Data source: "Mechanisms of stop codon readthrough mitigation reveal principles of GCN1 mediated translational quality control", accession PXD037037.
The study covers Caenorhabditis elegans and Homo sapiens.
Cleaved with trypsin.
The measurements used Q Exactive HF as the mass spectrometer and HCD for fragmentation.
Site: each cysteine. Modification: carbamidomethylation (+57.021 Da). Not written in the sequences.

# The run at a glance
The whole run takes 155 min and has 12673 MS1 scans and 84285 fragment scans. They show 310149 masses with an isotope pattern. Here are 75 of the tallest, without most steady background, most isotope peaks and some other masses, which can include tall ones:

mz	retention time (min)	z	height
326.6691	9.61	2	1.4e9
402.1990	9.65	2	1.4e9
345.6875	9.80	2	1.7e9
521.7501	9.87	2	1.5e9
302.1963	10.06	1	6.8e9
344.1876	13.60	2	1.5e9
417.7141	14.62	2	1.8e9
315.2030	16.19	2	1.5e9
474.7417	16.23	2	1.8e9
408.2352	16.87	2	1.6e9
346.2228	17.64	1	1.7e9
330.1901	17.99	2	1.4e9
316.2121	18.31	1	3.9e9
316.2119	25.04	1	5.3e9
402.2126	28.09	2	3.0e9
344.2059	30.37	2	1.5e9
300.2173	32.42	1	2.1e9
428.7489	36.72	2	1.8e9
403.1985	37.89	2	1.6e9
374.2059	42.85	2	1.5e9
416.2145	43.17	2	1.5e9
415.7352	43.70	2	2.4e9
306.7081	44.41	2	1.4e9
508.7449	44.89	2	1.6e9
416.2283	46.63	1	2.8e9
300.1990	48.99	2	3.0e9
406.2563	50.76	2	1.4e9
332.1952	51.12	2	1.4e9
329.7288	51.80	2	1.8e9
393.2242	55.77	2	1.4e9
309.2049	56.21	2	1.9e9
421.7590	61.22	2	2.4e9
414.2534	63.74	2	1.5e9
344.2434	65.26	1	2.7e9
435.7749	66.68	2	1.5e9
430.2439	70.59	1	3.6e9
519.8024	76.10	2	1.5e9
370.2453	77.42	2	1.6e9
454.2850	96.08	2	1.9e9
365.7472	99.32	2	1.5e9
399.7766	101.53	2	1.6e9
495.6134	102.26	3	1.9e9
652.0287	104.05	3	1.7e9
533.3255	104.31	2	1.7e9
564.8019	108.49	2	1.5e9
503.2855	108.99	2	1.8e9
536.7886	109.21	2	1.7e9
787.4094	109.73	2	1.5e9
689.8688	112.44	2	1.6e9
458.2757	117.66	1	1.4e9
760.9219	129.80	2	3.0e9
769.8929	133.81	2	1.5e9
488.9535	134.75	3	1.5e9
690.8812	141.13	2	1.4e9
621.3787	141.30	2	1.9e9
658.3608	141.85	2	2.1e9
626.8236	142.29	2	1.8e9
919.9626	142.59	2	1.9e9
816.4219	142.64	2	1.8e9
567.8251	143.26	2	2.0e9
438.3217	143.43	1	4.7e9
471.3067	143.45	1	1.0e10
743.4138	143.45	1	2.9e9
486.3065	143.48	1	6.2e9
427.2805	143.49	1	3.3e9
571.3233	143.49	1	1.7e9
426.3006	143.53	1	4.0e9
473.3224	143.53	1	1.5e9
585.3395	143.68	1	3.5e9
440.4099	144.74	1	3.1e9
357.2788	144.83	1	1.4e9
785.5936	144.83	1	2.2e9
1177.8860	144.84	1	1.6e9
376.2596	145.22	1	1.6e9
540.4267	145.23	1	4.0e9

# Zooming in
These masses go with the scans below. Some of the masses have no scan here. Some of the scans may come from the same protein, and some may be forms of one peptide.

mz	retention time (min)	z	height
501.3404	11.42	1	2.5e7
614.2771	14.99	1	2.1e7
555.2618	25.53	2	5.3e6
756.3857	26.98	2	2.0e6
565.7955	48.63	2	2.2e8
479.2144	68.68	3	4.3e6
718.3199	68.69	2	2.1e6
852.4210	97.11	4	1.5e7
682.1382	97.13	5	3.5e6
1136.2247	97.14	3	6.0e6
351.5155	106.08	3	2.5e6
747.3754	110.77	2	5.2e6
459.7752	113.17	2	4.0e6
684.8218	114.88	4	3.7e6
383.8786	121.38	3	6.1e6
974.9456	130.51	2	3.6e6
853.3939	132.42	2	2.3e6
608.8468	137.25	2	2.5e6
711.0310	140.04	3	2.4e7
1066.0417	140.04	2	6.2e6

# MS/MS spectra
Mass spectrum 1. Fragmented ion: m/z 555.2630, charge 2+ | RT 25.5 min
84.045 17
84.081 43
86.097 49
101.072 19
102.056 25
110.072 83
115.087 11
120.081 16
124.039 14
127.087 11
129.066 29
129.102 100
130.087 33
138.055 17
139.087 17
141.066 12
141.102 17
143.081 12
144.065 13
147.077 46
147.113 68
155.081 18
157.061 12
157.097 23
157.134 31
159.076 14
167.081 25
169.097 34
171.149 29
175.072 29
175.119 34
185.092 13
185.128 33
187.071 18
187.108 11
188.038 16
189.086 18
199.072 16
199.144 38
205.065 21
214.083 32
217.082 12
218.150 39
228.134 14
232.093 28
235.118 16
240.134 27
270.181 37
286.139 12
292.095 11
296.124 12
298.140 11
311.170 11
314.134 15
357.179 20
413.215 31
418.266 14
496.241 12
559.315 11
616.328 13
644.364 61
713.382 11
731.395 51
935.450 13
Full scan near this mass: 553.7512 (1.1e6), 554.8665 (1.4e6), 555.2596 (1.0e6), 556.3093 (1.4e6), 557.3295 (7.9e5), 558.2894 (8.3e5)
Candidate: SSGM(+15.99)SPESIAK [confident, 99%]
Annotated peaks:
m/z 147.113: y1
m/z 218.150: y2
m/z 418.266: y4
m/z 644.364: y6
m/z 731.395: y7
m/z 935.450: y9
m/z 175.072: b2
m/z 232.093: b3
m/z 129.102: y1-H2O
m/z 130.087: y1-NH3
m/z 713.382: y7-H2O
m/z 157.061: b2-H2O
m/z 214.083: b3-H2O
m/z 147.077: a2
m/z 292.095: SGM(+15.99) internal
m/z 296.124: SPE-H2O internal
m/z 314.134: SPE internal
m/z 84.045: imm(E-H2O)
m/z 84.081: imm(K-NH3)
m/z 86.097: imm(L/I)
m/z 102.056: imm(E)

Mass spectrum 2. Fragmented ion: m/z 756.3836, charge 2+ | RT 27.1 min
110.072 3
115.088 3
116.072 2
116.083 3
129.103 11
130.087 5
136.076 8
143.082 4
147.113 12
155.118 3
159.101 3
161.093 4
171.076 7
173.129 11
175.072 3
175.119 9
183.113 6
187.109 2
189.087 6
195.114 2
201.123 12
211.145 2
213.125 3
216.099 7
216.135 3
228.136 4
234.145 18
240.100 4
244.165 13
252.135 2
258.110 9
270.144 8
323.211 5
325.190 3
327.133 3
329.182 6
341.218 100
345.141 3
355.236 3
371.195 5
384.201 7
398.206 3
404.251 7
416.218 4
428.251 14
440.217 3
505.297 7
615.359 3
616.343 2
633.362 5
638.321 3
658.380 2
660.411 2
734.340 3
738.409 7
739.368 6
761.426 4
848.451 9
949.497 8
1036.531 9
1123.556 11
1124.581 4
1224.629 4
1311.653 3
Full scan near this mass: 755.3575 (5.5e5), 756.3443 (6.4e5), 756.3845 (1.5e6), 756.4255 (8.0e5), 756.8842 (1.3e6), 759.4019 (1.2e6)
Candidate: LSSTSSTSQQTGISK [confident, 99%]
Annotated peaks:
m/z 147.113: y1
m/z 234.145: y2
m/z 404.251: y4
m/z 505.297: y5
m/z 633.362: y6
m/z 761.426: y7
m/z 848.451: y8
m/z 949.497: y9
m/z 1036.531: y10
m/z 1123.556: y11
m/z 1224.629: y12
m/z 1311.653: y13
m/z 201.123: b2
m/z 129.103: y1-H2O
m/z 130.087: y1-NH3
m/z 216.135: y2-H2O
m/z 416.218: y8-NH3++
m/z 183.113: b2-H2O
m/z 270.144: b3-H2O
m/z 371.195: b4-H2O
m/z 173.129: a2

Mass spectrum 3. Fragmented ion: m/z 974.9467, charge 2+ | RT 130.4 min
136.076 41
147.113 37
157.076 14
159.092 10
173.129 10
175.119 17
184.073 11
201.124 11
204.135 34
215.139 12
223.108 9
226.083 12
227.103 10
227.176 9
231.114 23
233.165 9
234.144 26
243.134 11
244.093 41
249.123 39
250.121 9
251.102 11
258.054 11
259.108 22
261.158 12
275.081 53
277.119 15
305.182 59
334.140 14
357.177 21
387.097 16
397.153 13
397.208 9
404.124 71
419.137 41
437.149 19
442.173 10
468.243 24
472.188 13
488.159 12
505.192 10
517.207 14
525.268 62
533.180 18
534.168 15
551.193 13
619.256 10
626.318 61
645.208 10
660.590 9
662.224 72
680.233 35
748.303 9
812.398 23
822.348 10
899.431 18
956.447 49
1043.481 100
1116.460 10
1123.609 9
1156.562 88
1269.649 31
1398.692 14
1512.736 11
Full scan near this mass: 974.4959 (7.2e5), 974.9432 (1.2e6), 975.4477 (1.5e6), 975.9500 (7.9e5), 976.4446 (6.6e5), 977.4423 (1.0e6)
Candidate: EFCNEIISGSWTGYTGK [confident, 99%]
Annotated peaks:
m/z 147.113: y1
m/z 204.135: y2
m/z 305.182: y3
m/z 468.243: y4
m/z 525.268: y5
m/z 626.318: y6
m/z 812.398: y7
m/z 899.431: y8
m/z 956.447: y9
m/z 1043.481: y10
m/z 1156.562: y11
m/z 1269.649: y12
m/z 1398.692: y13
m/z 1512.736: y14
m/z 277.119: b2
m/z 437.149: b3
m/z 551.193: b4
m/z 680.233: b5
m/z 259.108: b2-H2O
m/z 419.137: b3-H2O
m/z 533.180: b4-H2O
m/z 534.168: b4-NH3
m/z 662.224: b5-H2O
m/z 249.123: a2
m/z 173.129: IS-CO internal
m/z 201.124: IS internal
m/z 215.139: EI-CO internal
m/z 226.083: NE-H2O internal
m/z 227.176: II internal
m/z 243.134: EI internal
m/z 244.093: NE internal
m/z 275.081: CN internal
m/z 357.177: NEI internal
m/z 404.124: CNE internal
m/z 517.207: CNEI internal
m/z 136.076: imm(Y)
m/z 159.092: imm(W)

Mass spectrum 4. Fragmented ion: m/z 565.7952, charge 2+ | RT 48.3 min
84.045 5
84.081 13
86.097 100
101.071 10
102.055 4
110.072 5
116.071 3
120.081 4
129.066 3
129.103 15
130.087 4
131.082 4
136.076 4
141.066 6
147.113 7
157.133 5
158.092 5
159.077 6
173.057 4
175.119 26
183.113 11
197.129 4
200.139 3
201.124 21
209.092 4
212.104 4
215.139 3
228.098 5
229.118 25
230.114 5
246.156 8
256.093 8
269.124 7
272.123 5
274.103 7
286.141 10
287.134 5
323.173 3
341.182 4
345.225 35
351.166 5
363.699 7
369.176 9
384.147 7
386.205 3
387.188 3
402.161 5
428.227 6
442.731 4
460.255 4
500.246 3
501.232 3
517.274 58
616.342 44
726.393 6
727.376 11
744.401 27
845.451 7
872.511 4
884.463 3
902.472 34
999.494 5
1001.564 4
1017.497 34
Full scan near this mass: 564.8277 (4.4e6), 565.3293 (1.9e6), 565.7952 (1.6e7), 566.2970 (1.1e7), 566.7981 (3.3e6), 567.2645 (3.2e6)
Candidate: IDGTQVGDVAR [confident, 99%]
Annotated peaks:
m/z 175.119: y1
m/z 246.156: y2
m/z 345.225: y3
m/z 460.255: y4
m/z 517.274: y5
m/z 616.342: y6
m/z 744.401: y7
m/z 845.451: y8
m/z 902.472: y9
m/z 1017.497: y10
m/z 229.118: b2
m/z 286.141: b3
m/z 387.188: b4
m/z 158.092: y1-NH3
m/z 500.246: y5-NH3
m/z 726.393: y7-H2O
m/z 727.376: y7-NH3
m/z 363.699: y7-H2O++
m/z 884.463: y9-H2O
m/z 442.731: y9-H2O++
m/z 999.494: y10-H2O
m/z 369.176: b4-H2O
m/z 201.124: a2
m/z 131.082: GT-CO internal
m/z 141.066: GT-H2O internal
m/z 159.077: GT internal
m/z 173.057: DG internal
m/z 212.104: TQ-H2O internal
m/z 230.114: TQ internal
m/z 256.093: DGT-H2O internal
m/z 269.124: GTQ-H2O internal
m/z 272.123: VGD internal
m/z 274.103: DGT internal
m/z 287.134: GTQ internal
m/z 386.205: GTQV internal
m/z 402.161: DGTQ internal
m/z 84.045: imm(Q-NH3)
m/z 86.097: imm(L/I)
m/z 101.071: imm(Q)

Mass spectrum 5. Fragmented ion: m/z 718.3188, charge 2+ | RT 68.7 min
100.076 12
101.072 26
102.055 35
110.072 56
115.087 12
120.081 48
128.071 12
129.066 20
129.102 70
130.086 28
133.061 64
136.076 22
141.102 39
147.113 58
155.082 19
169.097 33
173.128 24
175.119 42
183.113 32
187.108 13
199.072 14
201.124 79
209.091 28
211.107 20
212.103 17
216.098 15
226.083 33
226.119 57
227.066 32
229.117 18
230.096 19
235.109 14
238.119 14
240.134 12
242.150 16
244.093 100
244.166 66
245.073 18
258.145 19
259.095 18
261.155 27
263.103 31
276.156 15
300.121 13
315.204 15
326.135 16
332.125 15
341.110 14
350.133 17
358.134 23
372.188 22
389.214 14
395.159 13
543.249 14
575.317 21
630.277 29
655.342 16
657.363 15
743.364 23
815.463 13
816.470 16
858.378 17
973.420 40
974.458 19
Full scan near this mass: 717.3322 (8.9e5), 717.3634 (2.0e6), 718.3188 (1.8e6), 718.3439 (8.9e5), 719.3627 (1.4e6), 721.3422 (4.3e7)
Candidate: FDSIDDLSAHCR [confident, 99%]
Annotated peaks:
m/z 175.119: y1
m/z 543.249: y4
m/z 630.277: y5
m/z 743.364: y6
m/z 372.188: y6++
m/z 858.378: y7
m/z 973.420: y8
m/z 263.103: b2
m/z 350.133: b3
m/z 332.125: b3-H2O
m/z 235.109: a2
m/z 110.072: imm(H)
m/z 120.081: imm(F)

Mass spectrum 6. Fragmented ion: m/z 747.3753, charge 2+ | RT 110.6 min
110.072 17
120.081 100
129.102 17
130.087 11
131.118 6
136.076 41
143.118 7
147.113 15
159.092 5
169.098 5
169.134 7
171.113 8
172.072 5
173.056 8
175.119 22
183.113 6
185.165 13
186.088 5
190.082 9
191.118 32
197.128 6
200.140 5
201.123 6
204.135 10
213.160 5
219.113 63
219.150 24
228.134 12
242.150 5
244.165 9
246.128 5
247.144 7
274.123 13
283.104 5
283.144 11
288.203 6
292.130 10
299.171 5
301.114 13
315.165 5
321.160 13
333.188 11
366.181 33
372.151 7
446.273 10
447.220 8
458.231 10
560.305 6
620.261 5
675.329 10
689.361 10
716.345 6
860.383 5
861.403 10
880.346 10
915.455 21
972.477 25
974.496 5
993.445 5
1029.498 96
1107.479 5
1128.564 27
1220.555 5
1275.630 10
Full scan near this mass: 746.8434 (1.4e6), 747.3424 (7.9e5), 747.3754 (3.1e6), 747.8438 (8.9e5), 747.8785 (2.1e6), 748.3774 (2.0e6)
Candidate: AFFVGGPENELGTR [confident, 99%]
Annotated peaks:
m/z 175.119: y1
m/z 333.188: y3
m/z 446.273: y4
m/z 689.361: y6
m/z 915.455: y8
m/z 458.231: y8++
m/z 972.477: y9
m/z 1029.498: y10
m/z 1128.564: y11
m/z 1275.630: y12
m/z 219.113: b2
m/z 366.181: b3
m/z 191.118: a2
m/z 143.118: LG-CO internal
m/z 171.113: LG internal
m/z 219.150: FV-CO internal
m/z 247.144: FV internal
m/z 120.081: imm(F)

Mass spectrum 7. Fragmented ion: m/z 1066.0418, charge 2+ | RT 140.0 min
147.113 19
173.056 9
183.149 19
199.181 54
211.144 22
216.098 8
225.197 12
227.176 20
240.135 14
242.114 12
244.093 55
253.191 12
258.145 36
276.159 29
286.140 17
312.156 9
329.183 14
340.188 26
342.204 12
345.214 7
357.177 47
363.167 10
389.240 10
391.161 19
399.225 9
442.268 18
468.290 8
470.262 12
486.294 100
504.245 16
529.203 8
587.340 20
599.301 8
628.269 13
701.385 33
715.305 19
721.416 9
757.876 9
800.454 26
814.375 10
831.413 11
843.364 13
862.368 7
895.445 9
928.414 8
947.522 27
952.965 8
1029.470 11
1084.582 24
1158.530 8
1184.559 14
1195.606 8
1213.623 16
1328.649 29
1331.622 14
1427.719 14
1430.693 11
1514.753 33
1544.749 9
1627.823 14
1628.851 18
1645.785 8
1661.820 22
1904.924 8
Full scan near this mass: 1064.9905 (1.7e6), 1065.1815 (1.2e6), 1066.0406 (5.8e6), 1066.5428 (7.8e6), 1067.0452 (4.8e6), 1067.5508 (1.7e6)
Candidate: LLDGAFSVDEHFVNTPLEK [confident, 99%]
Annotated peaks:
m/z 147.113: y1
m/z 276.159: y2
m/z 389.240: y3
m/z 486.294: y4
m/z 587.340: y5
m/z 701.385: y6
m/z 800.454: y7
m/z 947.522: y8
m/z 1084.582: y9
m/z 1213.623: y10
m/z 1328.649: y11
m/z 1427.719: y12
m/z 1514.753: y13
m/z 757.876: y13++
m/z 1661.820: y14
m/z 831.413: y14++
m/z 895.445: y16++
m/z 952.965: y17++
m/z 227.176: b2
m/z 342.204: b3
m/z 399.225: b4
m/z 470.262: b5
m/z 1184.559: b11
m/z 1331.622: b12
m/z 1430.693: b13
m/z 1544.749: b14
m/z 1645.785: b15
m/z 258.145: y2-H2O
m/z 1195.606: y10-H2O
m/z 199.181: a2
m/z 442.268: a5
m/z 173.056: DG internal
m/z 183.149: PL-CO internal
m/z 211.144: PL internal
m/z 216.098: NT internal
m/z 244.093: DGA internal
m/z 286.140: LDG internal
m/z 340.188: PLE internal
m/z 357.177: LDGA internal
m/z 363.167: GAFS internal
m/z 391.161: DGAF internal
m/z 529.203: DEHF internal

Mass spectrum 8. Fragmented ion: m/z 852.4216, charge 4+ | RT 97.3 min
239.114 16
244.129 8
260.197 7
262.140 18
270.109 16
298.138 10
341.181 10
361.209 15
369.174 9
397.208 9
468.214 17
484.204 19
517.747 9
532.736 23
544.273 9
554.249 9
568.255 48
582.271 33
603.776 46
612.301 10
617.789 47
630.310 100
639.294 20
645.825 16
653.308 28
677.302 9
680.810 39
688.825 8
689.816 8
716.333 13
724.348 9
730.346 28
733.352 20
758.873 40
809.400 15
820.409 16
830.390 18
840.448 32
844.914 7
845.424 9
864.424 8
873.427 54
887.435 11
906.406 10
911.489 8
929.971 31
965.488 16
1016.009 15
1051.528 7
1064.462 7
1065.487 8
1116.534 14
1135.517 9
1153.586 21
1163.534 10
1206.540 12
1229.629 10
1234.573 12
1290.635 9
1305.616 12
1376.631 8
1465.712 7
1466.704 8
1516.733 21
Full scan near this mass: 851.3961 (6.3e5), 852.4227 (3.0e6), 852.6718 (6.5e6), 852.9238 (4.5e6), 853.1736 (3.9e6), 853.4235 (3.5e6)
Candidate: VPEAVHQGTDEAAATAIGATPEHGANAPLPGDVDK [confident, 99%]
Annotated peaks:
m/z 262.140: y2
m/z 361.209: y3
m/z 630.310: y6
m/z 840.448: y8
m/z 911.489: y9
m/z 1153.586: y12
m/z 1290.635: y13
m/z 645.825: y13++
m/z 1516.733: y15
m/z 758.873: y15++
m/z 809.400: y16++
m/z 844.914: y17++
m/z 873.427: y18++
m/z 929.971: y19++
m/z 965.488: y20++
m/z 1016.009: y21++
m/z 1051.528: y22++
m/z 397.208: b4
m/z 517.747: b10++
m/z 1163.534: b11
m/z 582.271: b11++
m/z 1234.573: b12
m/z 617.789: b12++
m/z 1305.616: b13
m/z 653.308: b13++
m/z 688.825: b14++
m/z 244.129: y2-H2O
m/z 612.301: y6-H2O
m/z 864.424: y18-H2O++
m/z 730.346: b15-H2O++
m/z 270.109: PGD internal
m/z 298.138: PEA internal
m/z 484.204: PGDVD internal

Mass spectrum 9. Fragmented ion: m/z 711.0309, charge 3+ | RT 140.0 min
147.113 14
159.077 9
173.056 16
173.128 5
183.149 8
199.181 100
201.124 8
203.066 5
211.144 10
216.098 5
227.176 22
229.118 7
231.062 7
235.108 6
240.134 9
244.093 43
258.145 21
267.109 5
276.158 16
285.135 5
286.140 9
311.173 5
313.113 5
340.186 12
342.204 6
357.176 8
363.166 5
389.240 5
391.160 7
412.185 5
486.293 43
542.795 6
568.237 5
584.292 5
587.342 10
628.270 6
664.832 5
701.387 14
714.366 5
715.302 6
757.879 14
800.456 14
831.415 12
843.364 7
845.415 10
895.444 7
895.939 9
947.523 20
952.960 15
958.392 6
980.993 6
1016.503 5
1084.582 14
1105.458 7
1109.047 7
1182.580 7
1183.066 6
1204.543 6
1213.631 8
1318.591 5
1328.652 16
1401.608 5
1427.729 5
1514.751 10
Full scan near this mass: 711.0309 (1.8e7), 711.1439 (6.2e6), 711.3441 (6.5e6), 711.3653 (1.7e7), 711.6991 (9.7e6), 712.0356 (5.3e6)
The same neutral mass as scan 7, at another charge and at about the same time. The peaks in common include that scan's y10, y11, y12, y13, y13++, y14++, y16++ and y17++.
Candidate: LLDGAFSVDEHFVNTPLEK [confident, 99%]
Annotated peaks:
m/z 147.113: y1
m/z 276.158: y2
m/z 389.240: y3
m/z 486.293: y4
m/z 587.342: y5
m/z 701.387: y6
m/z 800.456: y7
m/z 947.523: y8
m/z 1084.582: y9
m/z 542.795: y9++
m/z 1213.631: y10
m/z 1328.652: y11
m/z 664.832: y11++
m/z 1427.729: y12
m/z 714.366: y12++
m/z 1514.751: y13
m/z 757.879: y13++
m/z 831.415: y14++
m/z 895.444: y16++
m/z 952.960: y17++
m/z 227.176: b2
m/z 342.204: b3
m/z 258.145: y2-H2O
m/z 199.181: a2
m/z 173.056: DG internal
m/z 183.149: PL-CO internal
m/z 201.124: LD-CO internal
m/z 211.144: PL internal
m/z 216.098: NT internal
m/z 229.118: LD internal
m/z 235.108: FS internal
m/z 244.093: DGA internal
m/z 267.109: EH internal
m/z 285.135: HF internal
m/z 286.140: LDG internal
m/z 340.186: PLE internal
m/z 357.176: LDGA internal
m/z 363.166: GAFS internal
m/z 391.160: DGAF internal
m/z 895.939: y16++ 13C

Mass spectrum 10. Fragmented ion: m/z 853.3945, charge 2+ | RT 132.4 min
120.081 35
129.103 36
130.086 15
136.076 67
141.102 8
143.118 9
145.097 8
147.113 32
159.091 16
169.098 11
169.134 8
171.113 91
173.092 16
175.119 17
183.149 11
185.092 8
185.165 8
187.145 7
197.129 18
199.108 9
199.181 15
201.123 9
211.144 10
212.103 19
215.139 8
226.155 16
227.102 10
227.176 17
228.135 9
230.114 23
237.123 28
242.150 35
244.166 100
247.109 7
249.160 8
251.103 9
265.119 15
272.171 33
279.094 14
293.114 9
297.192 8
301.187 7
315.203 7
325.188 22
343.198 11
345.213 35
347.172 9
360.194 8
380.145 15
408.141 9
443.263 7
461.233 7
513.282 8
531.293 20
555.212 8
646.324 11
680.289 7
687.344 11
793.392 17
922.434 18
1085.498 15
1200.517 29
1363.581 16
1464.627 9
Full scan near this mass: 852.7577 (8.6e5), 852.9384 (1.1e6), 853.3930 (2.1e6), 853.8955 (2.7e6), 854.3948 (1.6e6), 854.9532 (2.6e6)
Candidate: LGATYDYEFDWTPK [confident, 99%]
Annotated peaks:
m/z 147.113: y1
m/z 244.166: y2
m/z 345.213: y3
m/z 531.293: y4
m/z 646.324: y5
m/z 793.392: y6
m/z 922.434: y7
m/z 1085.498: y8
m/z 1200.517: y9
m/z 1363.581: y10
m/z 1464.627: y11
m/z 171.113: b2
m/z 242.150: b3
m/z 343.198: b4
m/z 129.103: y1-H2O
m/z 130.086: y1-NH3
m/z 226.155: y2-H2O
m/z 513.282: y4-H2O
m/z 325.188: b4-H2O
m/z 143.118: a2
m/z 315.203: a4
m/z 145.097: AT-CO internal
m/z 173.092: AT internal
m/z 199.108: TP internal
m/z 212.103: GAT-H2O internal
m/z 230.114: GAT internal
m/z 237.123: TY-CO internal
m/z 247.109: TY-H2O internal
m/z 265.119: TY internal
m/z 293.114: YE internal
m/z 380.145: TYD internal
m/z 408.141: DYE internal
m/z 555.212: DYEF internal
m/z 120.081: imm(F)
m/z 136.076: imm(Y)
m/z 159.091: imm(W)

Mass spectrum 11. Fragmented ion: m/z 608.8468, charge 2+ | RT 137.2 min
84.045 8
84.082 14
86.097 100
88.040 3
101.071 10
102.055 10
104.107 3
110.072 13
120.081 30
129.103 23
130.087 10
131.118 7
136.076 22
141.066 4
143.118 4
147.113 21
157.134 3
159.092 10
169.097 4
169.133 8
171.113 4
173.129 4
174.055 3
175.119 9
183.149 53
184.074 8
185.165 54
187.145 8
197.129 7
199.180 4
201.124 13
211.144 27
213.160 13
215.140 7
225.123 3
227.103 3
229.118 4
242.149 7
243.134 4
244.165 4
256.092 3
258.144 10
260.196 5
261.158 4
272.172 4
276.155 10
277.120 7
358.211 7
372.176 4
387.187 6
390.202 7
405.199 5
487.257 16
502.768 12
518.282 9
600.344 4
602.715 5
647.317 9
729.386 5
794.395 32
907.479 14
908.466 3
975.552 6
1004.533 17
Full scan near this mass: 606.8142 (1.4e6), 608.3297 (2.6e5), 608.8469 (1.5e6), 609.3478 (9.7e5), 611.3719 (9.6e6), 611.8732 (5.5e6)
Candidate: VIPLFEIEEK [confident, 99%]
Annotated peaks:
m/z 147.113: y1
m/z 276.155: y2
m/z 405.199: y3
m/z 518.282: y4
m/z 647.317: y5
m/z 794.395: y6
m/z 907.479: y7
m/z 1004.533: y8
m/z 502.768: y8++
m/z 213.160: b2
m/z 129.103: y1-H2O
m/z 130.087: y1-NH3
m/z 258.144: y2-H2O
m/z 387.187: y3-H2O
m/z 185.165: a2
m/z 183.149: IP-CO internal
m/z 211.144: IP internal
m/z 215.140: EI-CO internal
m/z 225.123: EI-H2O internal
m/z 243.134: EI internal
m/z 261.158: LF internal
m/z 277.120: FE internal
m/z 358.211: PLF internal
m/z 372.176: EIE internal
m/z 390.202: LFE internal
m/z 487.257: PLFE internal
m/z 600.344: PLFEI internal
m/z 729.386: PLFEIE internal
m/z 84.045: imm(E-H2O)
m/z 84.082: imm(K-NH3)
m/z 86.097: imm(L/I)
m/z 102.055: imm(E)
m/z 120.081: imm(F)

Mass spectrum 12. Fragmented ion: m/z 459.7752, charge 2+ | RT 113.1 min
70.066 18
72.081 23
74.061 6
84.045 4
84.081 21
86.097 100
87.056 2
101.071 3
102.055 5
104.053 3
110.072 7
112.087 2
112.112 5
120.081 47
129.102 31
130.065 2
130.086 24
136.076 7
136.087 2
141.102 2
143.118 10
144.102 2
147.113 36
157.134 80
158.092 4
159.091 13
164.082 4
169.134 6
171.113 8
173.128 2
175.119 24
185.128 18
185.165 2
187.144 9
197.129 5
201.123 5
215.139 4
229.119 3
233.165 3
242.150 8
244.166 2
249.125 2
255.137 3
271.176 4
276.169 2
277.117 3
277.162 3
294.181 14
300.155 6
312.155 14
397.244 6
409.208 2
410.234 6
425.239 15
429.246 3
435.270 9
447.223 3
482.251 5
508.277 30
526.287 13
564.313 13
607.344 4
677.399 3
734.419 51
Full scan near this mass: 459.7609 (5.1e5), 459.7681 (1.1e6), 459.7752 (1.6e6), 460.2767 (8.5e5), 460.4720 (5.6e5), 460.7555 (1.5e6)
Candidate: AIGIEFIR [confident, 98%]
Annotated peaks:
m/z 175.119: y1
m/z 435.270: y3
m/z 564.313: y4
m/z 677.399: y5
m/z 734.419: y6
m/z 185.128: b2
m/z 242.150: b3
m/z 158.092: y1-NH3
m/z 271.176: y2-NH3
m/z 157.134: a2
m/z 143.118: IG-CO internal
m/z 171.113: IG internal
m/z 249.125: EF-CO internal
m/z 277.117: EF internal
m/z 300.155: GIE internal
m/z 447.223: GIEF internal
m/z 84.045: imm(E-H2O)
m/z 86.097: imm(L/I)
m/z 102.055: imm(E)
m/z 112.087: imm(R-NH3)
m/z 120.081: imm(F)

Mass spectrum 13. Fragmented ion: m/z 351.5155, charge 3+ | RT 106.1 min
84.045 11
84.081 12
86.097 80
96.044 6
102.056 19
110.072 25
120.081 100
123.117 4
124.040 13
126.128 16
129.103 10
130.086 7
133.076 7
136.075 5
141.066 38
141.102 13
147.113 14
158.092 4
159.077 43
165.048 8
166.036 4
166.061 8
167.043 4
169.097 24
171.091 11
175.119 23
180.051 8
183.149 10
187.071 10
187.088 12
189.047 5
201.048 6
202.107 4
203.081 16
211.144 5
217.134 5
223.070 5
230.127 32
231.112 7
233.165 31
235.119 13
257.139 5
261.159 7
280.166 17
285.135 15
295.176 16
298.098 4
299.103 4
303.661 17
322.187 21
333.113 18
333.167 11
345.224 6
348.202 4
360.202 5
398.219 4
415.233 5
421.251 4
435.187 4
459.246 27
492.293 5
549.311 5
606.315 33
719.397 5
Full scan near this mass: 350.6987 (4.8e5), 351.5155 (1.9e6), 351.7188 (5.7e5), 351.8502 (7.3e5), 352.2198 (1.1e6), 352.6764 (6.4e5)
Candidate: GEFLFHFR [confident, 99%]
Annotated peaks:
m/z 175.119: y1
m/z 322.187: y2
m/z 459.246: y3
m/z 230.127: y3++
m/z 606.315: y4
m/z 303.661: y4++
m/z 719.397: y5
m/z 360.202: y5++
m/z 187.071: b2
m/z 158.092: y1-NH3
m/z 159.077: a2
m/z 233.165: FL-CO internal
m/z 257.139: FH-CO internal
m/z 261.159: FL internal
m/z 285.135: FH internal
m/z 398.219: LFH internal
m/z 84.045: imm(E-H2O)
m/z 86.097: imm(L/I)
m/z 102.056: imm(E)
m/z 110.072: imm(H)
m/z 120.081: imm(F)

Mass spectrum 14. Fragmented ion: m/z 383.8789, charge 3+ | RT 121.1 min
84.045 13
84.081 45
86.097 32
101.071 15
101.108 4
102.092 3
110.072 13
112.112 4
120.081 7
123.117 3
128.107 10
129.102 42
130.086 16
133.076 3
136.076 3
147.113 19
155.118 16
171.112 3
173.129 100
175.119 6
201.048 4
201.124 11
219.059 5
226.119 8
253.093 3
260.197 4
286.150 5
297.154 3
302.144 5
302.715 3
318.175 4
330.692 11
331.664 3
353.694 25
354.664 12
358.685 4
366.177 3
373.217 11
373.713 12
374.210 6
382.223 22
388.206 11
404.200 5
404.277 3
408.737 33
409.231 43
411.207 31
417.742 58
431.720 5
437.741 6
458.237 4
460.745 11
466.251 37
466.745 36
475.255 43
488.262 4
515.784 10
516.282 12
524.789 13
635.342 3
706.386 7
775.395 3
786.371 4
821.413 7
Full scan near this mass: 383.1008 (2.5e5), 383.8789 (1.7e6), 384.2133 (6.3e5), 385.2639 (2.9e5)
Candidate: KEEKNSSSLK [doubtful, 30%]
Annotated peaks:
m/z 147.113: y1
m/z 260.197: y2
m/z 635.342: y6
m/z 318.175: y6++
m/z 382.223: y7++
m/z 358.685: b6++
m/z 129.102: y1-H2O
m/z 130.086: y1-NH3
m/z 373.217: y7-H2O++
m/z 373.713: y7-NH3++
m/z 437.741: y8-H2O++
m/z 786.371: b7-NH3
m/z 101.108: a1
m/z 84.045: imm(E-H2O)
m/z 84.081: imm(K-NH3)
m/z 86.097: imm(L/I)

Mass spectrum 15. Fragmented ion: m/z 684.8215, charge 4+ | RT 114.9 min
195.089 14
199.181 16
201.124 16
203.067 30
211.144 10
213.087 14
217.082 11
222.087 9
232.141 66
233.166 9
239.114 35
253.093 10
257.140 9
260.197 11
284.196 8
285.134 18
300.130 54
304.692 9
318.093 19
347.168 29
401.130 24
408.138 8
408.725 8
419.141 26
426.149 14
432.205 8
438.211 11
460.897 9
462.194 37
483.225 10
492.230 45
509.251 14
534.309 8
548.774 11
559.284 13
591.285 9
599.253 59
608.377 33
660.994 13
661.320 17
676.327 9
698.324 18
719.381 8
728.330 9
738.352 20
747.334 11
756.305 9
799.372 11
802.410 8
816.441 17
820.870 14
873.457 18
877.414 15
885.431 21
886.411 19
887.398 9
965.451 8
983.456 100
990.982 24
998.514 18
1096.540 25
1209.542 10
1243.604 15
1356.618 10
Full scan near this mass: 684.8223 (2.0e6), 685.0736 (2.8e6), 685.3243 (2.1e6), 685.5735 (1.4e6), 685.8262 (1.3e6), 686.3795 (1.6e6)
Candidate: SDDTVTHPDIQFHFLPSTVHDDGR [confident, 99%]
Annotated peaks:
m/z 232.141: y2
m/z 347.168: y3
m/z 462.194: y4
m/z 599.253: y5
m/z 300.130: y5++
m/z 698.324: y6
m/z 799.372: y7
m/z 886.411: y8
m/z 983.456: y9
m/z 492.230: y9++
m/z 1096.540: y10
m/z 548.774: y10++
m/z 1243.604: y11
m/z 460.897: y12+++
m/z 990.982: y17++
m/z 660.994: y17+++
m/z 203.067: b2
m/z 318.093: b3
m/z 419.141: b4
m/z 1209.542: b11
m/z 1356.618: b12
m/z 747.334: b13++
m/z 820.870: b14++
m/z 877.414: b15++
m/z 965.451: y9-H2O
m/z 483.225: y9-H2O++
m/z 401.130: b4-H2O
m/z 201.124: TV internal
m/z 211.144: LP internal
m/z 213.087: PD internal
m/z 217.082: DT internal
m/z 239.114: TH internal
m/z 253.093: HD internal
m/z 257.140: FH-CO internal
m/z 285.134: FH internal
m/z 432.205: FHF internal

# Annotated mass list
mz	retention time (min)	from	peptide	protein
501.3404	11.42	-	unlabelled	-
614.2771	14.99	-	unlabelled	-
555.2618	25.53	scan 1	SSGM(+15.99)SPESIAK	gpi-1
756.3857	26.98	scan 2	LSSTSSTSQQTGISK	gls-1
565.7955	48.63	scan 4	IDGTQVGDVAR	mlc-3
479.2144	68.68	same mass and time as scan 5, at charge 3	FDSIDDLSAHCR	acl-1
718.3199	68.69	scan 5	FDSIDDLSAHCR	acl-1
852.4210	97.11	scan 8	VPEAVHQGTDEAAATAIGATPEHGANAPLPGDVDK	pyp-1
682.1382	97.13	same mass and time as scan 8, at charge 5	VPEAVHQGTDEAAATAIGATPEHGANAPLPGDVDK	pyp-1
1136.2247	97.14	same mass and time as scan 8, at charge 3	VPEAVHQGTDEAAATAIGATPEHGANAPLPGDVDK	pyp-1
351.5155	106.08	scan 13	GEFLFHFR	lec-12
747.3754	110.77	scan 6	AFFVGGPENELGTR	fah-1
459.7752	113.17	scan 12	AIGIEFIR	chdh-1
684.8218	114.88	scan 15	SDDTVTHPDIQFHFLPSTVHDDGR	chdh-1
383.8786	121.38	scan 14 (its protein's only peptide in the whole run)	KEEKNSSSLK (only a guess)	chd-1, if the peptide is right (rests on one peptide)
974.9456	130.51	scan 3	EFCNEIISGSWTGYTGK	gpi-1
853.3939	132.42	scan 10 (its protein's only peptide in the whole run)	LGATYDYEFDWTPK	csnk-1 (rests on one peptide)
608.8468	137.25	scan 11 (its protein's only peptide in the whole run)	VIPLFEIEEK	ttc-37 (rests on one peptide)
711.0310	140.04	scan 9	LLDGAFSVDEHFVNTPLEK	gpi-1
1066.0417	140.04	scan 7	LLDGAFSVDEHFVNTPLEK	gpi-1

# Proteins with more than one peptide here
- Scans 1, 3, 7 and 9: 3 peptides of Glucose-6-phosphate isomerase (gpi-1, Q7K707). These scans cover residues 165-181, 329-347 and 484-494 of its 586 residues.
- Scans 12 and 15: 2 peptides of Glucose-methanol-choline oxidoreductase N-terminal domain-containing protein (chdh-1, Q18429). These scans cover residues 267-274 and 398-421 of its 599 residues.